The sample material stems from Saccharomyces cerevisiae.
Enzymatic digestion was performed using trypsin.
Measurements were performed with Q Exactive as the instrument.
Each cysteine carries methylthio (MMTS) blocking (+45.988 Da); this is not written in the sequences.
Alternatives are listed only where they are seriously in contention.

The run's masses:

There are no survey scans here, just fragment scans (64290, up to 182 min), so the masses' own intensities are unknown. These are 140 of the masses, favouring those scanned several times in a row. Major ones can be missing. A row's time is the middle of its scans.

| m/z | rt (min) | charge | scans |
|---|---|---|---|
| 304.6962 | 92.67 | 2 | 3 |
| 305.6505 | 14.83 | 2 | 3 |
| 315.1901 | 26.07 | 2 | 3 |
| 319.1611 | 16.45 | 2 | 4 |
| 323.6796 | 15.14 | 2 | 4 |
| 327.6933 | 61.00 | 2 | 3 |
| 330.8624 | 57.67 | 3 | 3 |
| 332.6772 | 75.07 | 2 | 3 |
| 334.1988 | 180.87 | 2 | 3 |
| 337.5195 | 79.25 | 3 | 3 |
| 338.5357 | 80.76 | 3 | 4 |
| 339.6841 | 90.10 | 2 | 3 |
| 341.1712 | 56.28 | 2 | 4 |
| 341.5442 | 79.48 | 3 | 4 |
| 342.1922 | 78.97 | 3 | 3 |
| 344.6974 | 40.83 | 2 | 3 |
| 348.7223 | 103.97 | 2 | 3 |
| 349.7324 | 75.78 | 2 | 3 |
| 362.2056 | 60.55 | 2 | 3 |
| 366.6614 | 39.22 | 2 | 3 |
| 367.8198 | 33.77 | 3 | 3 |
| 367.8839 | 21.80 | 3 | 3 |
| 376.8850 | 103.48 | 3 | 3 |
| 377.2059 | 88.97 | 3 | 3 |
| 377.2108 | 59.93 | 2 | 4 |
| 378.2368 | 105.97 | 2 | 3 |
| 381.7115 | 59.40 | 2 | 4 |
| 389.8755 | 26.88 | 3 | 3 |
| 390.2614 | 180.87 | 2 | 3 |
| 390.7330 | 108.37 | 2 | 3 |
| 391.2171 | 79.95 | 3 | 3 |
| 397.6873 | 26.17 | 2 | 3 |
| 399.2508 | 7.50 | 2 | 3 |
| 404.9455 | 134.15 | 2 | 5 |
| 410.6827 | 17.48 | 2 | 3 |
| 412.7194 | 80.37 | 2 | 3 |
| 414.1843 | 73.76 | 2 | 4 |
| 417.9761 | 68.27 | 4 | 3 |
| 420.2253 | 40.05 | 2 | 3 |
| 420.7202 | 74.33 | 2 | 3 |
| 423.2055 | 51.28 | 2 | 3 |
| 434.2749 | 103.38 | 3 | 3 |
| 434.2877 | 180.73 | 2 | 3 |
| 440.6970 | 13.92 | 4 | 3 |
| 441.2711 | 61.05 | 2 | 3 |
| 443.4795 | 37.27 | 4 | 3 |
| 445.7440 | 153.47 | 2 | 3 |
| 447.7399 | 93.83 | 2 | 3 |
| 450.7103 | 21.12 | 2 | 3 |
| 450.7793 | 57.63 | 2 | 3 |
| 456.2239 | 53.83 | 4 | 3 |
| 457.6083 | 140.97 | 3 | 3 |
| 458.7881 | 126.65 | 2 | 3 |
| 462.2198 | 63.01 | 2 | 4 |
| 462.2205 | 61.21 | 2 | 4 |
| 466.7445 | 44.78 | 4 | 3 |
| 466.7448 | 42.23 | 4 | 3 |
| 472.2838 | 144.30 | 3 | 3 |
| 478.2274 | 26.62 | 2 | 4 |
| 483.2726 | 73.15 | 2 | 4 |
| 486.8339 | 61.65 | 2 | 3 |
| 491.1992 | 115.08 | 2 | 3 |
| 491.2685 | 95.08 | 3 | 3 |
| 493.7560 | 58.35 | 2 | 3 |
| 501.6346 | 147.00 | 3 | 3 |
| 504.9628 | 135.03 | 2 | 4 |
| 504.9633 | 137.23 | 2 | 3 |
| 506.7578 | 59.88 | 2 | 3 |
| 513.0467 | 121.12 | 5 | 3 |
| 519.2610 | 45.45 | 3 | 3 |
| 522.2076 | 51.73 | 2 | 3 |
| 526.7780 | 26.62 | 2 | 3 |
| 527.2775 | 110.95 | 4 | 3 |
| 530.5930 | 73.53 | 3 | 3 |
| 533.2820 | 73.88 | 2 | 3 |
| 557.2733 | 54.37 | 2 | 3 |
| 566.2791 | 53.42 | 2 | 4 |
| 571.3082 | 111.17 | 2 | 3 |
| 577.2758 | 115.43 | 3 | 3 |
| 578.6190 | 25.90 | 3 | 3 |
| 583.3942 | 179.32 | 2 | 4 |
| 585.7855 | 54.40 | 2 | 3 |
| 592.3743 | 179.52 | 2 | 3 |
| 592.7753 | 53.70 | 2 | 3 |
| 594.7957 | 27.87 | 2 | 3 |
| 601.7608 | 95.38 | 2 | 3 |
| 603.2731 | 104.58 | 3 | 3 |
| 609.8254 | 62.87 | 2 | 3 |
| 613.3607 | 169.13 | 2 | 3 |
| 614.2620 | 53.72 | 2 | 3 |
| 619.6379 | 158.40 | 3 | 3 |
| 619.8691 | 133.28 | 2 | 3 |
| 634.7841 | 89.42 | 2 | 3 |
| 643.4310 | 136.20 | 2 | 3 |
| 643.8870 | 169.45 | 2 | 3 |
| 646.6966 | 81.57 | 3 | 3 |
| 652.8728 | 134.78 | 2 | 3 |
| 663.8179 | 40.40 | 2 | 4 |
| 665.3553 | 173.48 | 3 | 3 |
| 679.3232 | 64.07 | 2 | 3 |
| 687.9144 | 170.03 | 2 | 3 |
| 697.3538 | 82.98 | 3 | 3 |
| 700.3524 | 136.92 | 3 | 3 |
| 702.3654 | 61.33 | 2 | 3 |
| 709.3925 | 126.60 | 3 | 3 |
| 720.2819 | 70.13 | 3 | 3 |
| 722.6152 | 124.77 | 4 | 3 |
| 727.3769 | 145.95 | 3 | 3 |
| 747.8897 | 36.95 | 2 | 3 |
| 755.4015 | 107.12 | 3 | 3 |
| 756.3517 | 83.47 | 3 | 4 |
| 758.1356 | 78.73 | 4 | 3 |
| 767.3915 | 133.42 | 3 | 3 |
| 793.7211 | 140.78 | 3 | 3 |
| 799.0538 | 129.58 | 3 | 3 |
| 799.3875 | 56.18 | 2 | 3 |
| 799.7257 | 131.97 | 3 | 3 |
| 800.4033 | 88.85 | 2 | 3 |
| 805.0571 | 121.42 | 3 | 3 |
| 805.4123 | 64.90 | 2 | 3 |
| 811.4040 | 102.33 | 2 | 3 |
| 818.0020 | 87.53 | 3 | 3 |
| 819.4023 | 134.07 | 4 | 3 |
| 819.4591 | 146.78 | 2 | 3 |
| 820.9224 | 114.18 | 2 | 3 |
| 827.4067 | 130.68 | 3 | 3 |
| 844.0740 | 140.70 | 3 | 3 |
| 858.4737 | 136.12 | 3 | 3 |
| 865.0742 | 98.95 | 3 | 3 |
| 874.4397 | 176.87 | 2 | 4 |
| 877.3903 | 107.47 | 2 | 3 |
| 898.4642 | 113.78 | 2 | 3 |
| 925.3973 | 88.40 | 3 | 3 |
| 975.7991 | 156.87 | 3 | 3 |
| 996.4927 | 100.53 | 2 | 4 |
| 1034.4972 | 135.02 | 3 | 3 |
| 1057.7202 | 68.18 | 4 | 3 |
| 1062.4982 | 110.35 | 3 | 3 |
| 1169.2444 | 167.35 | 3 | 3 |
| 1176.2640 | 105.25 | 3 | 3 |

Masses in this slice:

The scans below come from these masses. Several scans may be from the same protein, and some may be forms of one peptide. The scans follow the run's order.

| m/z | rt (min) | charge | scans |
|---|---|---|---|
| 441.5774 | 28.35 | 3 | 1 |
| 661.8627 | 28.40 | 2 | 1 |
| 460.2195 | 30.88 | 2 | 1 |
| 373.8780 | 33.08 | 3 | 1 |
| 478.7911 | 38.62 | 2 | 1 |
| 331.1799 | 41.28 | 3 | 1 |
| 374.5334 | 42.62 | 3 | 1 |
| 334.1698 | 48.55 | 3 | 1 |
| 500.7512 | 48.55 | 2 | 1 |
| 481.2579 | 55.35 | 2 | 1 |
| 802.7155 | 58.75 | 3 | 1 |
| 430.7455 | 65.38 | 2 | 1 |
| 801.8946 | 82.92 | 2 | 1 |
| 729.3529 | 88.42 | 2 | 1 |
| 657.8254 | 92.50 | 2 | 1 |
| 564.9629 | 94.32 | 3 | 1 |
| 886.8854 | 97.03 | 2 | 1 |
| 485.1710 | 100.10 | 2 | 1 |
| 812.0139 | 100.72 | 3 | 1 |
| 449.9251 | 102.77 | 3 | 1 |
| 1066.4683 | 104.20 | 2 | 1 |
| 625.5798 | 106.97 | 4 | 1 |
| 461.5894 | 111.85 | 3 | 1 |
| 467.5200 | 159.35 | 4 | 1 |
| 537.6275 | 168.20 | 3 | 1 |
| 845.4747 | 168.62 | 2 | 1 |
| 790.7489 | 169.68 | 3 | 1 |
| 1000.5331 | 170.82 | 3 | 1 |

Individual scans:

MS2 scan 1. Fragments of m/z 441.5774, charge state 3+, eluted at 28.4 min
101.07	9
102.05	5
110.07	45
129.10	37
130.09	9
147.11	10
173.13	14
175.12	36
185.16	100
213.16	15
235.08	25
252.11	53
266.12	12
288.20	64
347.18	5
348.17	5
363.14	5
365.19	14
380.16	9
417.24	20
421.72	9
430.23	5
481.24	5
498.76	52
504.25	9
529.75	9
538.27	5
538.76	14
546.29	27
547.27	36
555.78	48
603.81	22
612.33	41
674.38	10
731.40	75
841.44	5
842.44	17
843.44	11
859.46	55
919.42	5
Rank 1: VLNHQGKEEIR
Est. probability: 0.99
From: Phosphoribosylformylglycinamidine synthase (ADE6, P38972)
Annotated peaks:
a2 185.16
y6 731.40
y2 288.20
y7 859.46
internal NH 252.11
y8²⁺ 498.76
y9²⁺ 555.78
immonium H 110.07
y10²⁺ 612.33
y1 175.12
y9-NH3²⁺ 547.27
y4 546.29
y10-NH3²⁺ 603.81
y3 417.24
b2 213.16
internal LNH 365.19
internal HQ 266.12
y5 674.38
internal NHQ 380.16
y7-NH3²⁺ 421.72
immonium Q 101.07
immonium E 102.05
y7²⁺ 430.23
y7-H2O 841.44

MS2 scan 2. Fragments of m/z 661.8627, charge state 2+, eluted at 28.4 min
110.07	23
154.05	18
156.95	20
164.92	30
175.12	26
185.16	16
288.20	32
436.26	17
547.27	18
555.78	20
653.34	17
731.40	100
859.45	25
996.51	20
Same neutral mass as scan 1, in a different charge state and at about the same time. Recurring here: scan 1's y1, y2, y6, y7 and y9²⁺.
Rank 1: VLNHQGKEEIR
Est. probability: 0.99
From: Phosphoribosylformylglycinamidine synthase (ADE6, P38972)
Annotated peaks:
y6 731.40
y2 288.20
y1 175.12
y7 859.45
immonium H 110.07
y8 996.51
y9²⁺ 555.78
y9-NH3²⁺ 547.27
prec-NH3²⁺ 653.34
a2 185.16

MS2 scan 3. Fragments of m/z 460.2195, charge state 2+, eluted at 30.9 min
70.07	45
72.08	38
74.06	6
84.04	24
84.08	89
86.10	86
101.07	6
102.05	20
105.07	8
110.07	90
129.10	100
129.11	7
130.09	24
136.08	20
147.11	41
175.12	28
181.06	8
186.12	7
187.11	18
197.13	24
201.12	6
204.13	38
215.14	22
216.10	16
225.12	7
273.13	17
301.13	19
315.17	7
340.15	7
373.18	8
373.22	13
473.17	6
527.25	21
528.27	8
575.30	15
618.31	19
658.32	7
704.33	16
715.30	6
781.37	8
Rank 1: SQEAMPTR
Est. probability: 0.90
From: Type 1 phosphatases regulator YPI1 (YPI1, P43587)
Annotated peaks:
immonium P 70.07
y1 175.12
immonium E-H2O 84.04
immonium E 102.05
b2 216.10
y6 704.33
y5 575.30
y3 373.22
immonium Q 101.07
immonium T 74.06

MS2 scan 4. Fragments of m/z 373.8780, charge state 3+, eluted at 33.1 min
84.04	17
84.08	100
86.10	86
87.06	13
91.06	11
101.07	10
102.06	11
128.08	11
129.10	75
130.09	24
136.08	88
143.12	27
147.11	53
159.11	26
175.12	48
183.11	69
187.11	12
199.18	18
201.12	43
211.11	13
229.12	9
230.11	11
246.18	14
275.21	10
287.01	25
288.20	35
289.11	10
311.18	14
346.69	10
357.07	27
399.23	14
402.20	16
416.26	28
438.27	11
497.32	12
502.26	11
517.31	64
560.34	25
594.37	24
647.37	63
Rank 1: KIYNYYKK
Est. probability: 0.90
From: Transaldolase (TAL1, P15019)
Annotated peaks:
immonium K-NH3 84.08
immonium Y 136.08
immonium L/I 86.10
y1-H2O 129.10
y1 147.11
y1-NH3 130.09
immonium N 87.06
y3 438.27
b4-NH3 502.26
y2 275.21

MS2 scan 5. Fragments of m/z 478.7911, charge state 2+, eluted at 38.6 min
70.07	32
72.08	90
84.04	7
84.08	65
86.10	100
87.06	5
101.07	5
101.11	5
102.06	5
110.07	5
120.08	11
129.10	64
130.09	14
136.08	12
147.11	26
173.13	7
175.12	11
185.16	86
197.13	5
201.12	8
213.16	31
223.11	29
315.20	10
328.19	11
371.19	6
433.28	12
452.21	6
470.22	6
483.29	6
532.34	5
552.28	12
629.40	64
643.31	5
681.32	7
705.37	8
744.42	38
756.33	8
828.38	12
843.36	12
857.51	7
Rank 1: VLDPVSAKK
Est. probability: 0.99
From: Transaldolase (TAL1, P15019)
Annotated peaks:
immonium L/I 86.10
immonium V 72.08
a2 185.16
immonium K-NH3 84.08
y6 629.40
y1-H2O 129.10
y7 744.42
immonium P 70.07
b2 213.16
y1 147.11
y1-NH3 130.09
y4 433.28
b3 328.19
y6²⁺ 315.20
y8 857.51
internal PVSAK 483.29
internal PV 197.13
immonium K 101.11
y5 532.34

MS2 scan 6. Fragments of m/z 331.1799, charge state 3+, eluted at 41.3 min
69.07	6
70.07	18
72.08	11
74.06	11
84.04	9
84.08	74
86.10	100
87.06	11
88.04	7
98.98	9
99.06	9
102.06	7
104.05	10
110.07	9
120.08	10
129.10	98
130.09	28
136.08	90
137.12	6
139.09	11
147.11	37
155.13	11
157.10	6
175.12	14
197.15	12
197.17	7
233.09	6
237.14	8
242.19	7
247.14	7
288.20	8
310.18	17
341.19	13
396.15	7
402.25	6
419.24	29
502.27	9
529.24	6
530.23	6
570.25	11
Rank 1: KIYNYYK
Est. probability: 0.90
From: Transaldolase (TAL1, P15019)
Annotated peaks:
immonium L/I 86.10
y1-H2O 129.10
immonium Y 136.08
immonium K-NH3 84.08
y1 147.11
y1-NH3 130.09
y2 310.18
y1²⁺ 74.06
y4-NH3 570.25
immonium N 87.06
b4-NH3 502.27
b2 242.19

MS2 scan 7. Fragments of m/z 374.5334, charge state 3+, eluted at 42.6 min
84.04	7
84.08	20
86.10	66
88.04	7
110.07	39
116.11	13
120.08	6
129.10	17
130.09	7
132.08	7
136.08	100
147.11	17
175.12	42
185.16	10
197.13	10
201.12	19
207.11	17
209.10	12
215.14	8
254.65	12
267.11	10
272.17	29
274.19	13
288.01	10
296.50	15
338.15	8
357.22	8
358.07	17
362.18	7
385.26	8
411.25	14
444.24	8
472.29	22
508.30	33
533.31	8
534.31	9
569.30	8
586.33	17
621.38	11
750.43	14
Rank 1: YAHEIPHVR
Est. probability: 0.99
From: tRNA (guanine(26)-N(2))-dimethyltransferase, mitochondrial (TRM1, P15565)
Annotated peaks:
immonium Y 136.08
immonium L/I 86.10
y1 175.12
immonium H 110.07
y4 508.30
a2 207.11
y7³⁺ 296.50
y3 411.25
y6 750.43
y2 274.19
y4²⁺ 254.65
internal AH 209.10
y5 621.38
internal HE 267.11
y7²⁺ 444.24
internal AHE 338.15
immonium E-H2O 84.04

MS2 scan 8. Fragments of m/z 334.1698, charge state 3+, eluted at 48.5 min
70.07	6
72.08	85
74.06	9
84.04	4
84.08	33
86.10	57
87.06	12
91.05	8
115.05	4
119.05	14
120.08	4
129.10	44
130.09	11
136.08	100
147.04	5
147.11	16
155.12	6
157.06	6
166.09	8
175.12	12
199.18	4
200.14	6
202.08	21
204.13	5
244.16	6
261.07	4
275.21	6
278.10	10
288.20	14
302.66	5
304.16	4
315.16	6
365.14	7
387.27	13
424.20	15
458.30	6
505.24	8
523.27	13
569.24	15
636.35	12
Rank 1: YSNLVCKK
Est. probability: 0.99
From: Small ribosomal subunit protein uS13A (RPS18A, P0CX55)
Annotated peaks:
immonium Y 136.08
immonium V 72.08
immonium L/I 86.10
y1-H2O 129.10
immonium K-NH3 84.08
internal SN 202.08
y1 147.11
y3 424.20
y4 523.27
y5 636.35
immonium N 87.06
y1-NH3 130.09
internal CK 278.10
y1²⁺ 74.06
b3 365.14
internal SNL 315.16
y2 275.21

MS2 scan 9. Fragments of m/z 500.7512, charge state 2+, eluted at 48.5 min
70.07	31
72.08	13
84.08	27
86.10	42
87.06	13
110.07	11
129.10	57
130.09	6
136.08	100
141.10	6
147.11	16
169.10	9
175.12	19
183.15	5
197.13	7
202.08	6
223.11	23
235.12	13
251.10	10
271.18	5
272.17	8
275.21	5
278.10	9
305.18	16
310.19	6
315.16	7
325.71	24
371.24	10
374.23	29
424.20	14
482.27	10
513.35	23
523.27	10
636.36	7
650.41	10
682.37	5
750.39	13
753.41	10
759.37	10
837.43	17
Same neutral mass as scan 8, at another charge and at about the same time. Recurring here: that scan's y1, y2, y3, y4 and y5.
Rank 1: YSNLVCKK
Est. probability: 0.99
From: Small ribosomal subunit protein uS13A (RPS18A, P0CX55)
Annotated peaks:
immonium Y 136.08
y1-H2O 129.10
immonium L/I 86.10
immonium K-NH3 84.08
a2 223.11
y7 837.43
y1 147.11
y3 424.20
y6 750.39
immonium N 87.06
immonium V 72.08
y4 523.27
b2 251.10
internal CK 278.10
y5 636.36
internal SNL 315.16
y1-NH3 130.09
internal SN 202.08
y2 275.21

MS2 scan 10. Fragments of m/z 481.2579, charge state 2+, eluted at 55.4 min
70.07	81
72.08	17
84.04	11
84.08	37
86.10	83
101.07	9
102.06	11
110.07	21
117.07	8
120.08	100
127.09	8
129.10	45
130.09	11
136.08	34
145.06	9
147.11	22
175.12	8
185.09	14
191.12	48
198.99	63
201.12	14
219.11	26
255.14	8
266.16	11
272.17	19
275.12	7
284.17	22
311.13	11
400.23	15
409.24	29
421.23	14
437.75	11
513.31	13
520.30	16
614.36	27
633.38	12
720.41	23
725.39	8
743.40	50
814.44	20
Rank 1: FAETLQPR
Est. probability: 0.99
From: Peroxisomal membrane protein PEX30 (PEX30, Q06169)
Annotated peaks:
immonium F 120.08
immonium L/I 86.10
immonium P 70.07
y6 743.40
a2 191.12
y5 614.36
b2 219.11
y7 814.44
y2 272.17
y3 400.23
y4 513.31
immonium E-H2O 84.04
immonium E 102.06
immonium Q 101.07
y1 175.12
y6-H2O 725.39
y2-NH3 255.14

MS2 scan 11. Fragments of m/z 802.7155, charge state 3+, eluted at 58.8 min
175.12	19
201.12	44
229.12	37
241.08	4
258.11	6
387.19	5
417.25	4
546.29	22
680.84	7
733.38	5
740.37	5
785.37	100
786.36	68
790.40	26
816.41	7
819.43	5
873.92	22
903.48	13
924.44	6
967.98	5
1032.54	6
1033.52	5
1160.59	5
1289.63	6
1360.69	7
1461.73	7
Rank 1: VEENSTN[+0.9840]GLTAEQELGSNKQEK
Est. probability: 0.98
From: Peroxisomal membrane protein PEX30 (PEX30, Q06169)
Annotated peaks:
a2 201.12
b2 229.12
y7 790.40
y16²⁺ 873.92
y8 903.48
y12 1360.69
y13 1461.73
y15²⁺ 816.41
y12²⁺ 680.84
y17²⁺ 924.44
y11 1289.63
internal EQ 258.11
y9 1032.54
y6 733.38
y18²⁺ 967.98
y10 1160.59
y3-NH3 387.19

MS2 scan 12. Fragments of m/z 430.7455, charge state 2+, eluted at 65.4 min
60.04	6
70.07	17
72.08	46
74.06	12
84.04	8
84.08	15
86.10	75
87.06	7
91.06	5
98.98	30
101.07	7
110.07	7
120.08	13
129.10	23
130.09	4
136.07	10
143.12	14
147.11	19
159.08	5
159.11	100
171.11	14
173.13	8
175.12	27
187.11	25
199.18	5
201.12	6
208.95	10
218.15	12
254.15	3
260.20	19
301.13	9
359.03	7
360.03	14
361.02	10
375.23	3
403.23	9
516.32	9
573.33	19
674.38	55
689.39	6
Rank 1: SVTGLIDR
Est. probability: 0.99
From: Phosphoribosylformylglycinamidine synthase (ADE6, P38972)
Annotated peaks:
a2 159.11
immonium L/I 86.10
y6 674.38
immonium V 72.08
y1 175.12
b2 187.11
y5 573.33
internal GL 171.11
internal GL-CO 143.12
immonium T 74.06
y3 403.23
y4 516.32
internal VT-CO 173.13
internal VT 201.12
a1 60.04
internal TG 159.08

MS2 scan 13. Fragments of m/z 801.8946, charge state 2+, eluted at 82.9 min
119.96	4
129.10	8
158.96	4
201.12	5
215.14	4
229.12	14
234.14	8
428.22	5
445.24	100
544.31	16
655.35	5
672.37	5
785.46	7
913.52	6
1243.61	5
Rank 1: LDMTNDGAIQVPNSK
Est. probability: 0.99
From: Peroxisomal membrane protein PEX30 (PEX30, Q06169)
Annotated peaks:
y4 445.24
y5 544.31
b2 229.12
y1-H2O 129.10
y2 234.14
y7 785.46
y6-NH3 655.35
y6 672.37
a2 201.12

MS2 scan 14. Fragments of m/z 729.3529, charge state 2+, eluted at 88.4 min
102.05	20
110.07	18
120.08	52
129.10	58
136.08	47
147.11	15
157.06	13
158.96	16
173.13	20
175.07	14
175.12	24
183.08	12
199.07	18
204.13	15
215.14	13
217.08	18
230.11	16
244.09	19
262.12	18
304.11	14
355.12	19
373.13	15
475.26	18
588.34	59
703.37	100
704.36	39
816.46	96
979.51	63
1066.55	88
Rank 1: SSSESYIDLNSVR selected as M+1
Est. probability: 0.99
From: MAP kinase kinase MKK1/SSP32 (MKK1, P32490)
Annotated peaks:
y6 703.37
y7 816.46
y9 1066.55
y8 979.51
y5 588.34
immonium Y 136.08
y1 175.12
immonium E 102.05
b3-H2O 244.09
internal SE-H2O 199.07
internal SE 217.08
y4 475.26
b4-H2O 373.13
b2 175.07
internal SSE 304.11
b2-H2O 157.06

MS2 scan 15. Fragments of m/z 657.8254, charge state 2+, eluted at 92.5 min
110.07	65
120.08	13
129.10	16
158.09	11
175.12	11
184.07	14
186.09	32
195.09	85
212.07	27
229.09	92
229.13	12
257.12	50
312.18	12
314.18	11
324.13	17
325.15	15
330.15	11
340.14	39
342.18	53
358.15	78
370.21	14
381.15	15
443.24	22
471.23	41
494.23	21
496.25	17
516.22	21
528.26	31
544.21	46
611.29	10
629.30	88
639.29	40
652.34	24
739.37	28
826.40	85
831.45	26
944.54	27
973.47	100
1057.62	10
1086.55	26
Rank 1: NNLFSSGVASYR
Est. probability: 0.99
From: Protein SAN1 (SAN1, P22470)
Annotated peaks:
y9 973.47
b2 229.09
y8 826.40
b3 342.18
b4-H2O 471.23
y7 739.37
b2-NH3 212.07
y10 1086.55
y6 652.34
y4 496.25
b3-NH3 325.15
immonium F 120.08
y1-NH3 158.09
a3 314.18
y1 175.12

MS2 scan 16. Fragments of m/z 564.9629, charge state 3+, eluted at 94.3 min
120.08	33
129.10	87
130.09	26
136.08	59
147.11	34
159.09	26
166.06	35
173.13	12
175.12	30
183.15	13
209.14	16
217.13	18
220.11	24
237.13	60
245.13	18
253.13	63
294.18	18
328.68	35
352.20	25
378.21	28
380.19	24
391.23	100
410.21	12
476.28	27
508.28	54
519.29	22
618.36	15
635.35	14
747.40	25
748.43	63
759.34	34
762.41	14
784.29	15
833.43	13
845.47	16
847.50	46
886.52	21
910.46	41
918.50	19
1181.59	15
Rank 1: VHFKDGVYENIPFK
Est. probability: 0.99
From: Cytochrome c oxidase subunit 8, mitochondrial (COX8, P04039)
Annotated peaks:
y3 391.23
y1-H2O 129.10
b2 237.13
immonium Y 136.08
y7 910.46
y1 147.11
immonium F 120.08
y1-NH3 130.09
y6 747.40
y2 294.18
a2 209.14
y10 1181.59
y5 618.36

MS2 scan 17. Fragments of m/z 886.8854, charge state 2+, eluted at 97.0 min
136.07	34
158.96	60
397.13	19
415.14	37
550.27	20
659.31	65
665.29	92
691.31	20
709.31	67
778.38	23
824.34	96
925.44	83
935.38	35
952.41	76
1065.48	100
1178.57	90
Rank 1: DNSSEESVFLN[+0.9840]GMAGSK
Est. probability: 0.90
From: Phosphoribosylformylglycinamidine synthase (ADE6, P38972)
Annotated peaks:
y7 665.29
y9 925.44
y8 778.38
y6 550.27

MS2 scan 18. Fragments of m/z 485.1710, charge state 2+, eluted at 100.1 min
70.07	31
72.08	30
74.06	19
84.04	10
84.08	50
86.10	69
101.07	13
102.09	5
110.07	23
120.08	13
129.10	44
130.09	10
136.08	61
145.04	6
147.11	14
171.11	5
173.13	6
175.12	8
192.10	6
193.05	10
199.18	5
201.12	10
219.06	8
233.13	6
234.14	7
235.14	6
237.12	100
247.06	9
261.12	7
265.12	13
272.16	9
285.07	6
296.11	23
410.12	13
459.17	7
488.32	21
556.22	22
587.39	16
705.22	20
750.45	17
Rank 1: TYCPYCK
Est. probability: 0.99
From: Glutaredoxin-2 (GRX2, P17695)
Annotated peaks:
a2 237.12
immonium Y 136.08
immonium K-NH3 84.08
y1-H2O 129.10
immonium P 70.07
y2 296.11
y4 556.22
y5 705.22
a1 74.06
y1 147.11
internal YCP 410.12
b2 265.12
y1-NH3 130.09
internal CP 247.06
internal CP-CO 219.06
internal PY 261.12
y3 459.17
internal PY-CO 233.13

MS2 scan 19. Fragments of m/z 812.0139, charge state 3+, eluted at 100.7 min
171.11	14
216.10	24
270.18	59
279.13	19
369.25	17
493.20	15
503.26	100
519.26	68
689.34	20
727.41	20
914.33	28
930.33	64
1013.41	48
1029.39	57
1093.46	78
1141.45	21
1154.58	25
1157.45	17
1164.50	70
Rank 1: AEDGHDSM[+15.9949]AVQIADSSDWPQMK
Est. probability: 0.90
From: Diphosphomevalonate decarboxylase (MVD1, P32377)
Annotated peaks:
y4 503.26
y9 1093.46
y10 1164.50
b9 930.33
b10 1029.39
y5 689.34
b11 1157.45
internal AV 171.11

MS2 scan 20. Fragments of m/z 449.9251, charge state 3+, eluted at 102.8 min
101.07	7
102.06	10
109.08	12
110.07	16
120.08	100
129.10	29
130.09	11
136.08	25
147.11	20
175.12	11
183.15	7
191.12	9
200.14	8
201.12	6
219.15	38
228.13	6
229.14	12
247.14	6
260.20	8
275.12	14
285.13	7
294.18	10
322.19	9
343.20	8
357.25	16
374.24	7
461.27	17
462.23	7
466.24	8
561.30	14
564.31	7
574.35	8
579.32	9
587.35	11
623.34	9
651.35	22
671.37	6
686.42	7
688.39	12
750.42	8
Rank 1: AFKDVVNLSNLK
Est. probability: 0.99
From: Non-SCF-type F-box protein ROY1 (ROY1, Q04847)
Annotated peaks:
immonium F 120.08
y1-H2O 129.10
y1 147.11
y4 461.27
b5 561.30
y6 688.39
y1-NH3 130.09
a2 191.12
y2 260.20
internal KDV 343.20
y5 574.35
y3 374.24
b4 462.23
y6-NH3 671.37

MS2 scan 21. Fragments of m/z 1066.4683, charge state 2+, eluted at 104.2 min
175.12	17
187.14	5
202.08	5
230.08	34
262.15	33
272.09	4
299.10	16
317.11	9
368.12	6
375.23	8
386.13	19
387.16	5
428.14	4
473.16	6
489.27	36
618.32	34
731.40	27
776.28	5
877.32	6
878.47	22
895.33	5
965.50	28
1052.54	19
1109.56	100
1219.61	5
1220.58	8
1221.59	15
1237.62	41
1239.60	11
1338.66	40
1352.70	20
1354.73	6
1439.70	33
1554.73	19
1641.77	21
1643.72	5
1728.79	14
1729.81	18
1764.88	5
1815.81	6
Rank 1: NDSSSSDTTQGSSFLENISR
Est. probability: 0.99
From: Protein SAN1 (SAN1, P22470)
Annotated peaks:
y10 1109.56
y11 1237.62
y12 1338.66
y4 489.27
b2 230.08
y5 618.32
y2 262.15
y13 1439.70
y8 965.50
y6 731.40
y7 878.47
y15 1641.77
b4-H2O 386.13
y14 1554.73
y9 1052.54
y16 isotope 1729.81
y1 175.12
b3-H2O 299.10
y16 1728.79
b3 317.11
y3 375.23
y11-NH3 1220.58
y17 1815.81
b9-H2O 877.32
b5-H2O 473.16
y11-H2O 1219.61
b9 895.33
a2 202.08

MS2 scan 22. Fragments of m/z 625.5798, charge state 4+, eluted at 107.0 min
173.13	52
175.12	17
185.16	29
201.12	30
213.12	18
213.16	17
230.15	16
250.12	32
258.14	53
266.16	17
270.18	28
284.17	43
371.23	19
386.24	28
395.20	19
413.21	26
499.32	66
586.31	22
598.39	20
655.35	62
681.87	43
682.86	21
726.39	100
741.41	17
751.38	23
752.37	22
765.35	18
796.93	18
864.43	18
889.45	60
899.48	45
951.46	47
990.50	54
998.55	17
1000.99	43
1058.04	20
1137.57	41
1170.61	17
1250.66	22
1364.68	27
Rank 1: KTGVIVGEDVHNLFTYAK[+114.0429]EHK
Est. probability: 0.90
From: Fructose-bisphosphate aldolase (FBA1, P14540)
Annotated peaks:
y5 726.39
b5 499.32
y4 655.35
y6 889.45
y7 990.50
internal TGV 258.14
y15²⁺ 951.46
b9 899.48
y16²⁺ 1000.99
b13²⁺ 681.87
y2 284.17
y8 1137.57
internal VI-CO 185.16
internal GVI 270.18
b4 386.24
y10 1364.68
y3 413.21
y11²⁺ 751.38
y9 1250.66
b6 598.39
y3-H2O 395.20
internal TGVI 371.23
b2-NH3 213.12
b15-H2O²⁺ 796.93
y2-H2O 266.16
internal VI 213.16
b10 998.55
b2 230.15

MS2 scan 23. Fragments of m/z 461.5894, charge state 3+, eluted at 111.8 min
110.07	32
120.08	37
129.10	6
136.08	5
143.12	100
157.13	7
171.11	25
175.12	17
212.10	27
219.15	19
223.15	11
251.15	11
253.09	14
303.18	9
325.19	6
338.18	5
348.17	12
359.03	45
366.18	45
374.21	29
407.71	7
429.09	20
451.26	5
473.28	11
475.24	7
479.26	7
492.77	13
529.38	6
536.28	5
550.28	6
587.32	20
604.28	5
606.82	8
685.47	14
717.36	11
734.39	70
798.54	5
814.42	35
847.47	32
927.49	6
Rank 1: AVLDHIFNVAQR
Est. probability: 0.99
From: Protein SAN1 (SAN1, P22470)
Annotated peaks:
a2 143.12
y6 734.39
internal LDH 366.18
immonium F 120.08
immonium H 110.07
y7 847.47
y3 374.21
b2 171.11
y5 587.32
y1 175.12
internal DH 253.09
y8²⁺ 492.77
internal HI-CO 223.15
internal HI 251.15
y6-NH3 717.36
y4 473.28
y2 303.18
y10²⁺ 606.82
internal LDHI 479.26
y9²⁺ 550.28
b6²⁺ 325.19
b5 536.28

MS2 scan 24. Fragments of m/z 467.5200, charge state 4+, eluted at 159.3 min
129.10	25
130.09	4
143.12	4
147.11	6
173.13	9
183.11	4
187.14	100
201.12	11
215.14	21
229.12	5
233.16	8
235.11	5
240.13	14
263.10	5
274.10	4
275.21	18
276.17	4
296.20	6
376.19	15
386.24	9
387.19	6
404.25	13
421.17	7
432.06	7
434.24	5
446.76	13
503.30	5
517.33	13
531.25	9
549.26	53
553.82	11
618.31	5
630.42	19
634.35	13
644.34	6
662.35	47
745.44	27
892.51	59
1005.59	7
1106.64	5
Rank 1: KFSADIVTLFDLIEKK
Est. probability: 0.99
From: Transaldolase (TAL1, P15019)
Annotated peaks:
internal TL-CO 187.14
y7 892.51
b5 549.26
b6 662.35
y6 745.44
y1-H2O 129.10
internal TL 215.14
y5 630.42
y2 275.21
internal LFD 376.19
a6 634.35
y7²⁺ 446.76
y4 517.33
y3 404.25
internal VT 201.12
y9²⁺ 553.82
y3-H2O 386.24
b5-H2O 531.25
internal VT-CO 173.13
internal FSAD 421.17
y8 1005.59
y1 147.11
internal SADI 387.19
b6-H2O 644.34
b4 434.24
y8²⁺ 503.30
internal FD 263.10
internal FS 235.11
y9 1106.64
internal DI 229.12
y1-NH3 130.09
internal SAD 274.10
b2 276.17
internal VT-H2O 183.11

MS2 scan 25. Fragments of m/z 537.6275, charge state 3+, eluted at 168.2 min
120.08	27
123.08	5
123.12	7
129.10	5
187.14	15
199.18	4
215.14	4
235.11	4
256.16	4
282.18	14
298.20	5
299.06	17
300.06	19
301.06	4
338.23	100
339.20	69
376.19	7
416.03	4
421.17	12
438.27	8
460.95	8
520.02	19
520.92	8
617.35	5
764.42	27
Rank 1: FSADIVTLFDLIEK
Est. probability: 0.90
From: Transaldolase (TAL1, P15019)
Annotated peaks:
y6 764.42
immonium F 120.08
b4 421.17
y1-H2O 129.10
y5 617.35
b2 235.11

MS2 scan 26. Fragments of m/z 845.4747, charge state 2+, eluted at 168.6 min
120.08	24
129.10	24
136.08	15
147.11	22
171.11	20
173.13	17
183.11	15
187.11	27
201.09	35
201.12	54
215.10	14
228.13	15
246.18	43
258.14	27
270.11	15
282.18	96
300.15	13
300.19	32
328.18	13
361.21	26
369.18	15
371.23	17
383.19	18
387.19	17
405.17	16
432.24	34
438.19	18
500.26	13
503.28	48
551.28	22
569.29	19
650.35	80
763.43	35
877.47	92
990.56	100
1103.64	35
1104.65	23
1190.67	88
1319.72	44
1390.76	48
Rank 1: LSVAESLLNIFAADVK
Est. probability: 0.99
From: Phosphoribosylformylglycinamidine synthase (ADE6, P38972)
Annotated peaks:
y9 990.56
b3-H2O 282.18
y8 877.47
y11 1190.67
y6 650.35
b2 201.12
y13 1390.76
y5 503.28
y12 1319.72
y2 246.18
y10 1103.64
y7 763.43
internal AE 201.09
y4 432.24
b3 300.19
internal SVA 258.14
internal SV 187.11
y3 361.21
immonium F 120.08
y1-H2O 129.10
y1 147.11
internal VA 171.11
b6-H2O 569.29
b4 371.23
internal SVAE 387.19
a2 173.13
internal FAAD 405.17
b2-H2O 183.11
internal LN 228.13
internal DV 215.10
internal VAE 300.15
b5 500.26

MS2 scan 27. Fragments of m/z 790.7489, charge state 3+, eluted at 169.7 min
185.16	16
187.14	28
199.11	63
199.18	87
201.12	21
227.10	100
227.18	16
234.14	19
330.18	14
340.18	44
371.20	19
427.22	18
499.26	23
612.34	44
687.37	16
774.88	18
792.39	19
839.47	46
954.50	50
Rank 1: LIPELSFLENM[+15.9949]LDNLIQHSK
Est. probability: 0.90
From: GTP-binding protein GTR2 (GTR2, P53290)
Annotated peaks:
internal PE 227.10
a2 199.18
internal PE-CO 199.11
y8 954.50
y7 839.47
y5 612.34
internal IPE 340.18
y4 499.26
internal LS 201.12
y2 234.14
y3 371.20
internal PELS 427.22
b2 227.18
internal PELSFL 687.37

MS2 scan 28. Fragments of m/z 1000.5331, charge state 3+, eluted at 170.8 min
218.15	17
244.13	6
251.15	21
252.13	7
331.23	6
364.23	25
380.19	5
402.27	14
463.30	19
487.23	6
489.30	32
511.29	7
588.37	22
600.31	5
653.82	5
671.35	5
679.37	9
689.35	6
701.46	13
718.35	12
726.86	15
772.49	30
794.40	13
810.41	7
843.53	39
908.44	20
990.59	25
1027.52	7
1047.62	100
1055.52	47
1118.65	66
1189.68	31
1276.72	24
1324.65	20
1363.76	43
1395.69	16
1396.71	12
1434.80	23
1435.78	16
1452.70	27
Rank 1: LHIVSEN[+0.9840]NFPTAAGLASSAAGFAALVSAIAK
Est. probability: 0.90
Not ruled out: LHIVSENN[+0.9840]FPTAAGLASSAAGFAALVSAIAK, 0.05
Too few site-determining ions to place the modification firmly.
From: Diphosphomevalonate decarboxylase (MVD1, P32377)
Annotated peaks, taking the likeliest candidate:
y11 1047.62
y12 1118.65
b9 1055.52
y15 1363.76
y9 843.53
y5 489.30
y13 1189.68
y8 772.49
b14 1452.70
b3 364.23
y10 990.59
y14 1276.72
y16 1434.80
y6 588.37
b2 251.15
b8 908.44
b12 1324.65
b4 463.30
y2 218.15
b13 1395.69
b14²⁺ 726.86
y4 402.27
b7 794.40
y7 701.46
b14-NH3²⁺ 718.35
b6 679.37
internal PTAAGL 511.29
a9 1027.52
b16-NH3²⁺ 810.41
internal TAA 244.13
y3 331.23
b12-H2O²⁺ 653.82

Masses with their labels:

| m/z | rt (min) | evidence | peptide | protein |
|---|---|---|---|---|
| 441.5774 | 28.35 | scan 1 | VLNHQGKEEIR | ADE6 |
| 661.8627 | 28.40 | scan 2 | VLNHQGKEEIR | ADE6 |
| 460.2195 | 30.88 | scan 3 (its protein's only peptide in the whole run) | SQEAMPTR | YPI1 (rests on one peptide) |
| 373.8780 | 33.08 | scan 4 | KIYNYYKK | TAL1 |
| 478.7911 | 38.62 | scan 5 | VLDPVSAKK | TAL1 |
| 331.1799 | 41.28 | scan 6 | KIYNYYK | TAL1 |
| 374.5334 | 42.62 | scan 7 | YAHEIPHVR | TRM1 |
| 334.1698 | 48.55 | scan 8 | YSNLVCKK | RPS18A |
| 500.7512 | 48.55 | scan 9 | YSNLVCKK | RPS18A |
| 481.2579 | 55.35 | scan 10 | FAETLQPR | PEX30 |
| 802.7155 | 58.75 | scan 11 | VEENSTN[+0.9840]GLTAEQELGSNKQEK | PEX30 |
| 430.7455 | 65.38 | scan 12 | SVTGLIDR | ADE6 |
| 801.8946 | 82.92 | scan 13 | LDMTNDGAIQVPNSK | PEX30 |
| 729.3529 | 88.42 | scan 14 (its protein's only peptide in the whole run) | SSSESYIDLNSVR selected as M+1 | MKK1 (rests on one peptide) |
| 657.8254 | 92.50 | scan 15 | NNLFSSGVASYR | SAN1 |
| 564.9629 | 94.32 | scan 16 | VHFKDGVYENIPFK | COX8 |
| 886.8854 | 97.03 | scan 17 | DNSSEESVFLN[+0.9840]GMAGSK | ADE6 |
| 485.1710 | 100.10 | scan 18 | TYCPYCK | GRX2 |
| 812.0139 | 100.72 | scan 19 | AEDGHDSM[+15.9949]AVQIADSSDWPQMK | MVD1 |
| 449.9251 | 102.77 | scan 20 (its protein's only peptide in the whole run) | AFKDVVNLSNLK | ROY1 (rests on one peptide) |
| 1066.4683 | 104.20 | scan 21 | NDSSSSDTTQGSSFLENISR | SAN1 |
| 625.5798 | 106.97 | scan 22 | KTGVIVGEDVHNLFTYAK[+114.0429]EHK | FBA1 |
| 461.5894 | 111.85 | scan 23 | AVLDHIFNVAQR | SAN1 |
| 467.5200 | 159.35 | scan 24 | KFSADIVTLFDLIEKK | TAL1 |
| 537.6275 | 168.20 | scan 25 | FSADIVTLFDLIEK | TAL1 |
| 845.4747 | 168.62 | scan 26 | LSVAESLLNIFAADVK | ADE6 |
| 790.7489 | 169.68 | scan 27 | LIPELSFLENM[+15.9949]LDNLIQHSK | GTR2 |
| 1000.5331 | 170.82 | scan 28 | LHIVSEN[+0.9840]NFPTAAGLASSAAGFAALVSAIAK (site uncertain) | MVD1 |

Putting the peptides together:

- Scans 1, 2, 12, 17 and 26: 4 peptides of Phosphoribosylformylglycinamidine synthase (ADE6, P38972). These scans cover residues 434-444, 700-707, 758-773 and 1231-1247 of its 1358 residues.
- Scans 4, 5, 6, 24 and 25: 5 peptides of Transaldolase (TAL1, P15019). These scans cover residues 220-227, 274-282 and 317-332 of its 335 residues.
- Scans 10, 11 and 13: 3 peptides of Peroxisomal membrane protein PEX30 (PEX30, Q06169). These scans cover residues 15-22, 349-363 and 430-451 of its 523 residues.
- Scans 15, 21 and 23: 3 peptides of Protein SAN1 (SAN1, P22470). These scans cover residues 459-470, 492-511 and 545-556 of its 610 residues.
- Scans 19 and 28: 2 peptides of Diphosphomevalonate decarboxylase (MVD1, P32377). These scans cover residues 104-134 and 172-193 of its 396 residues.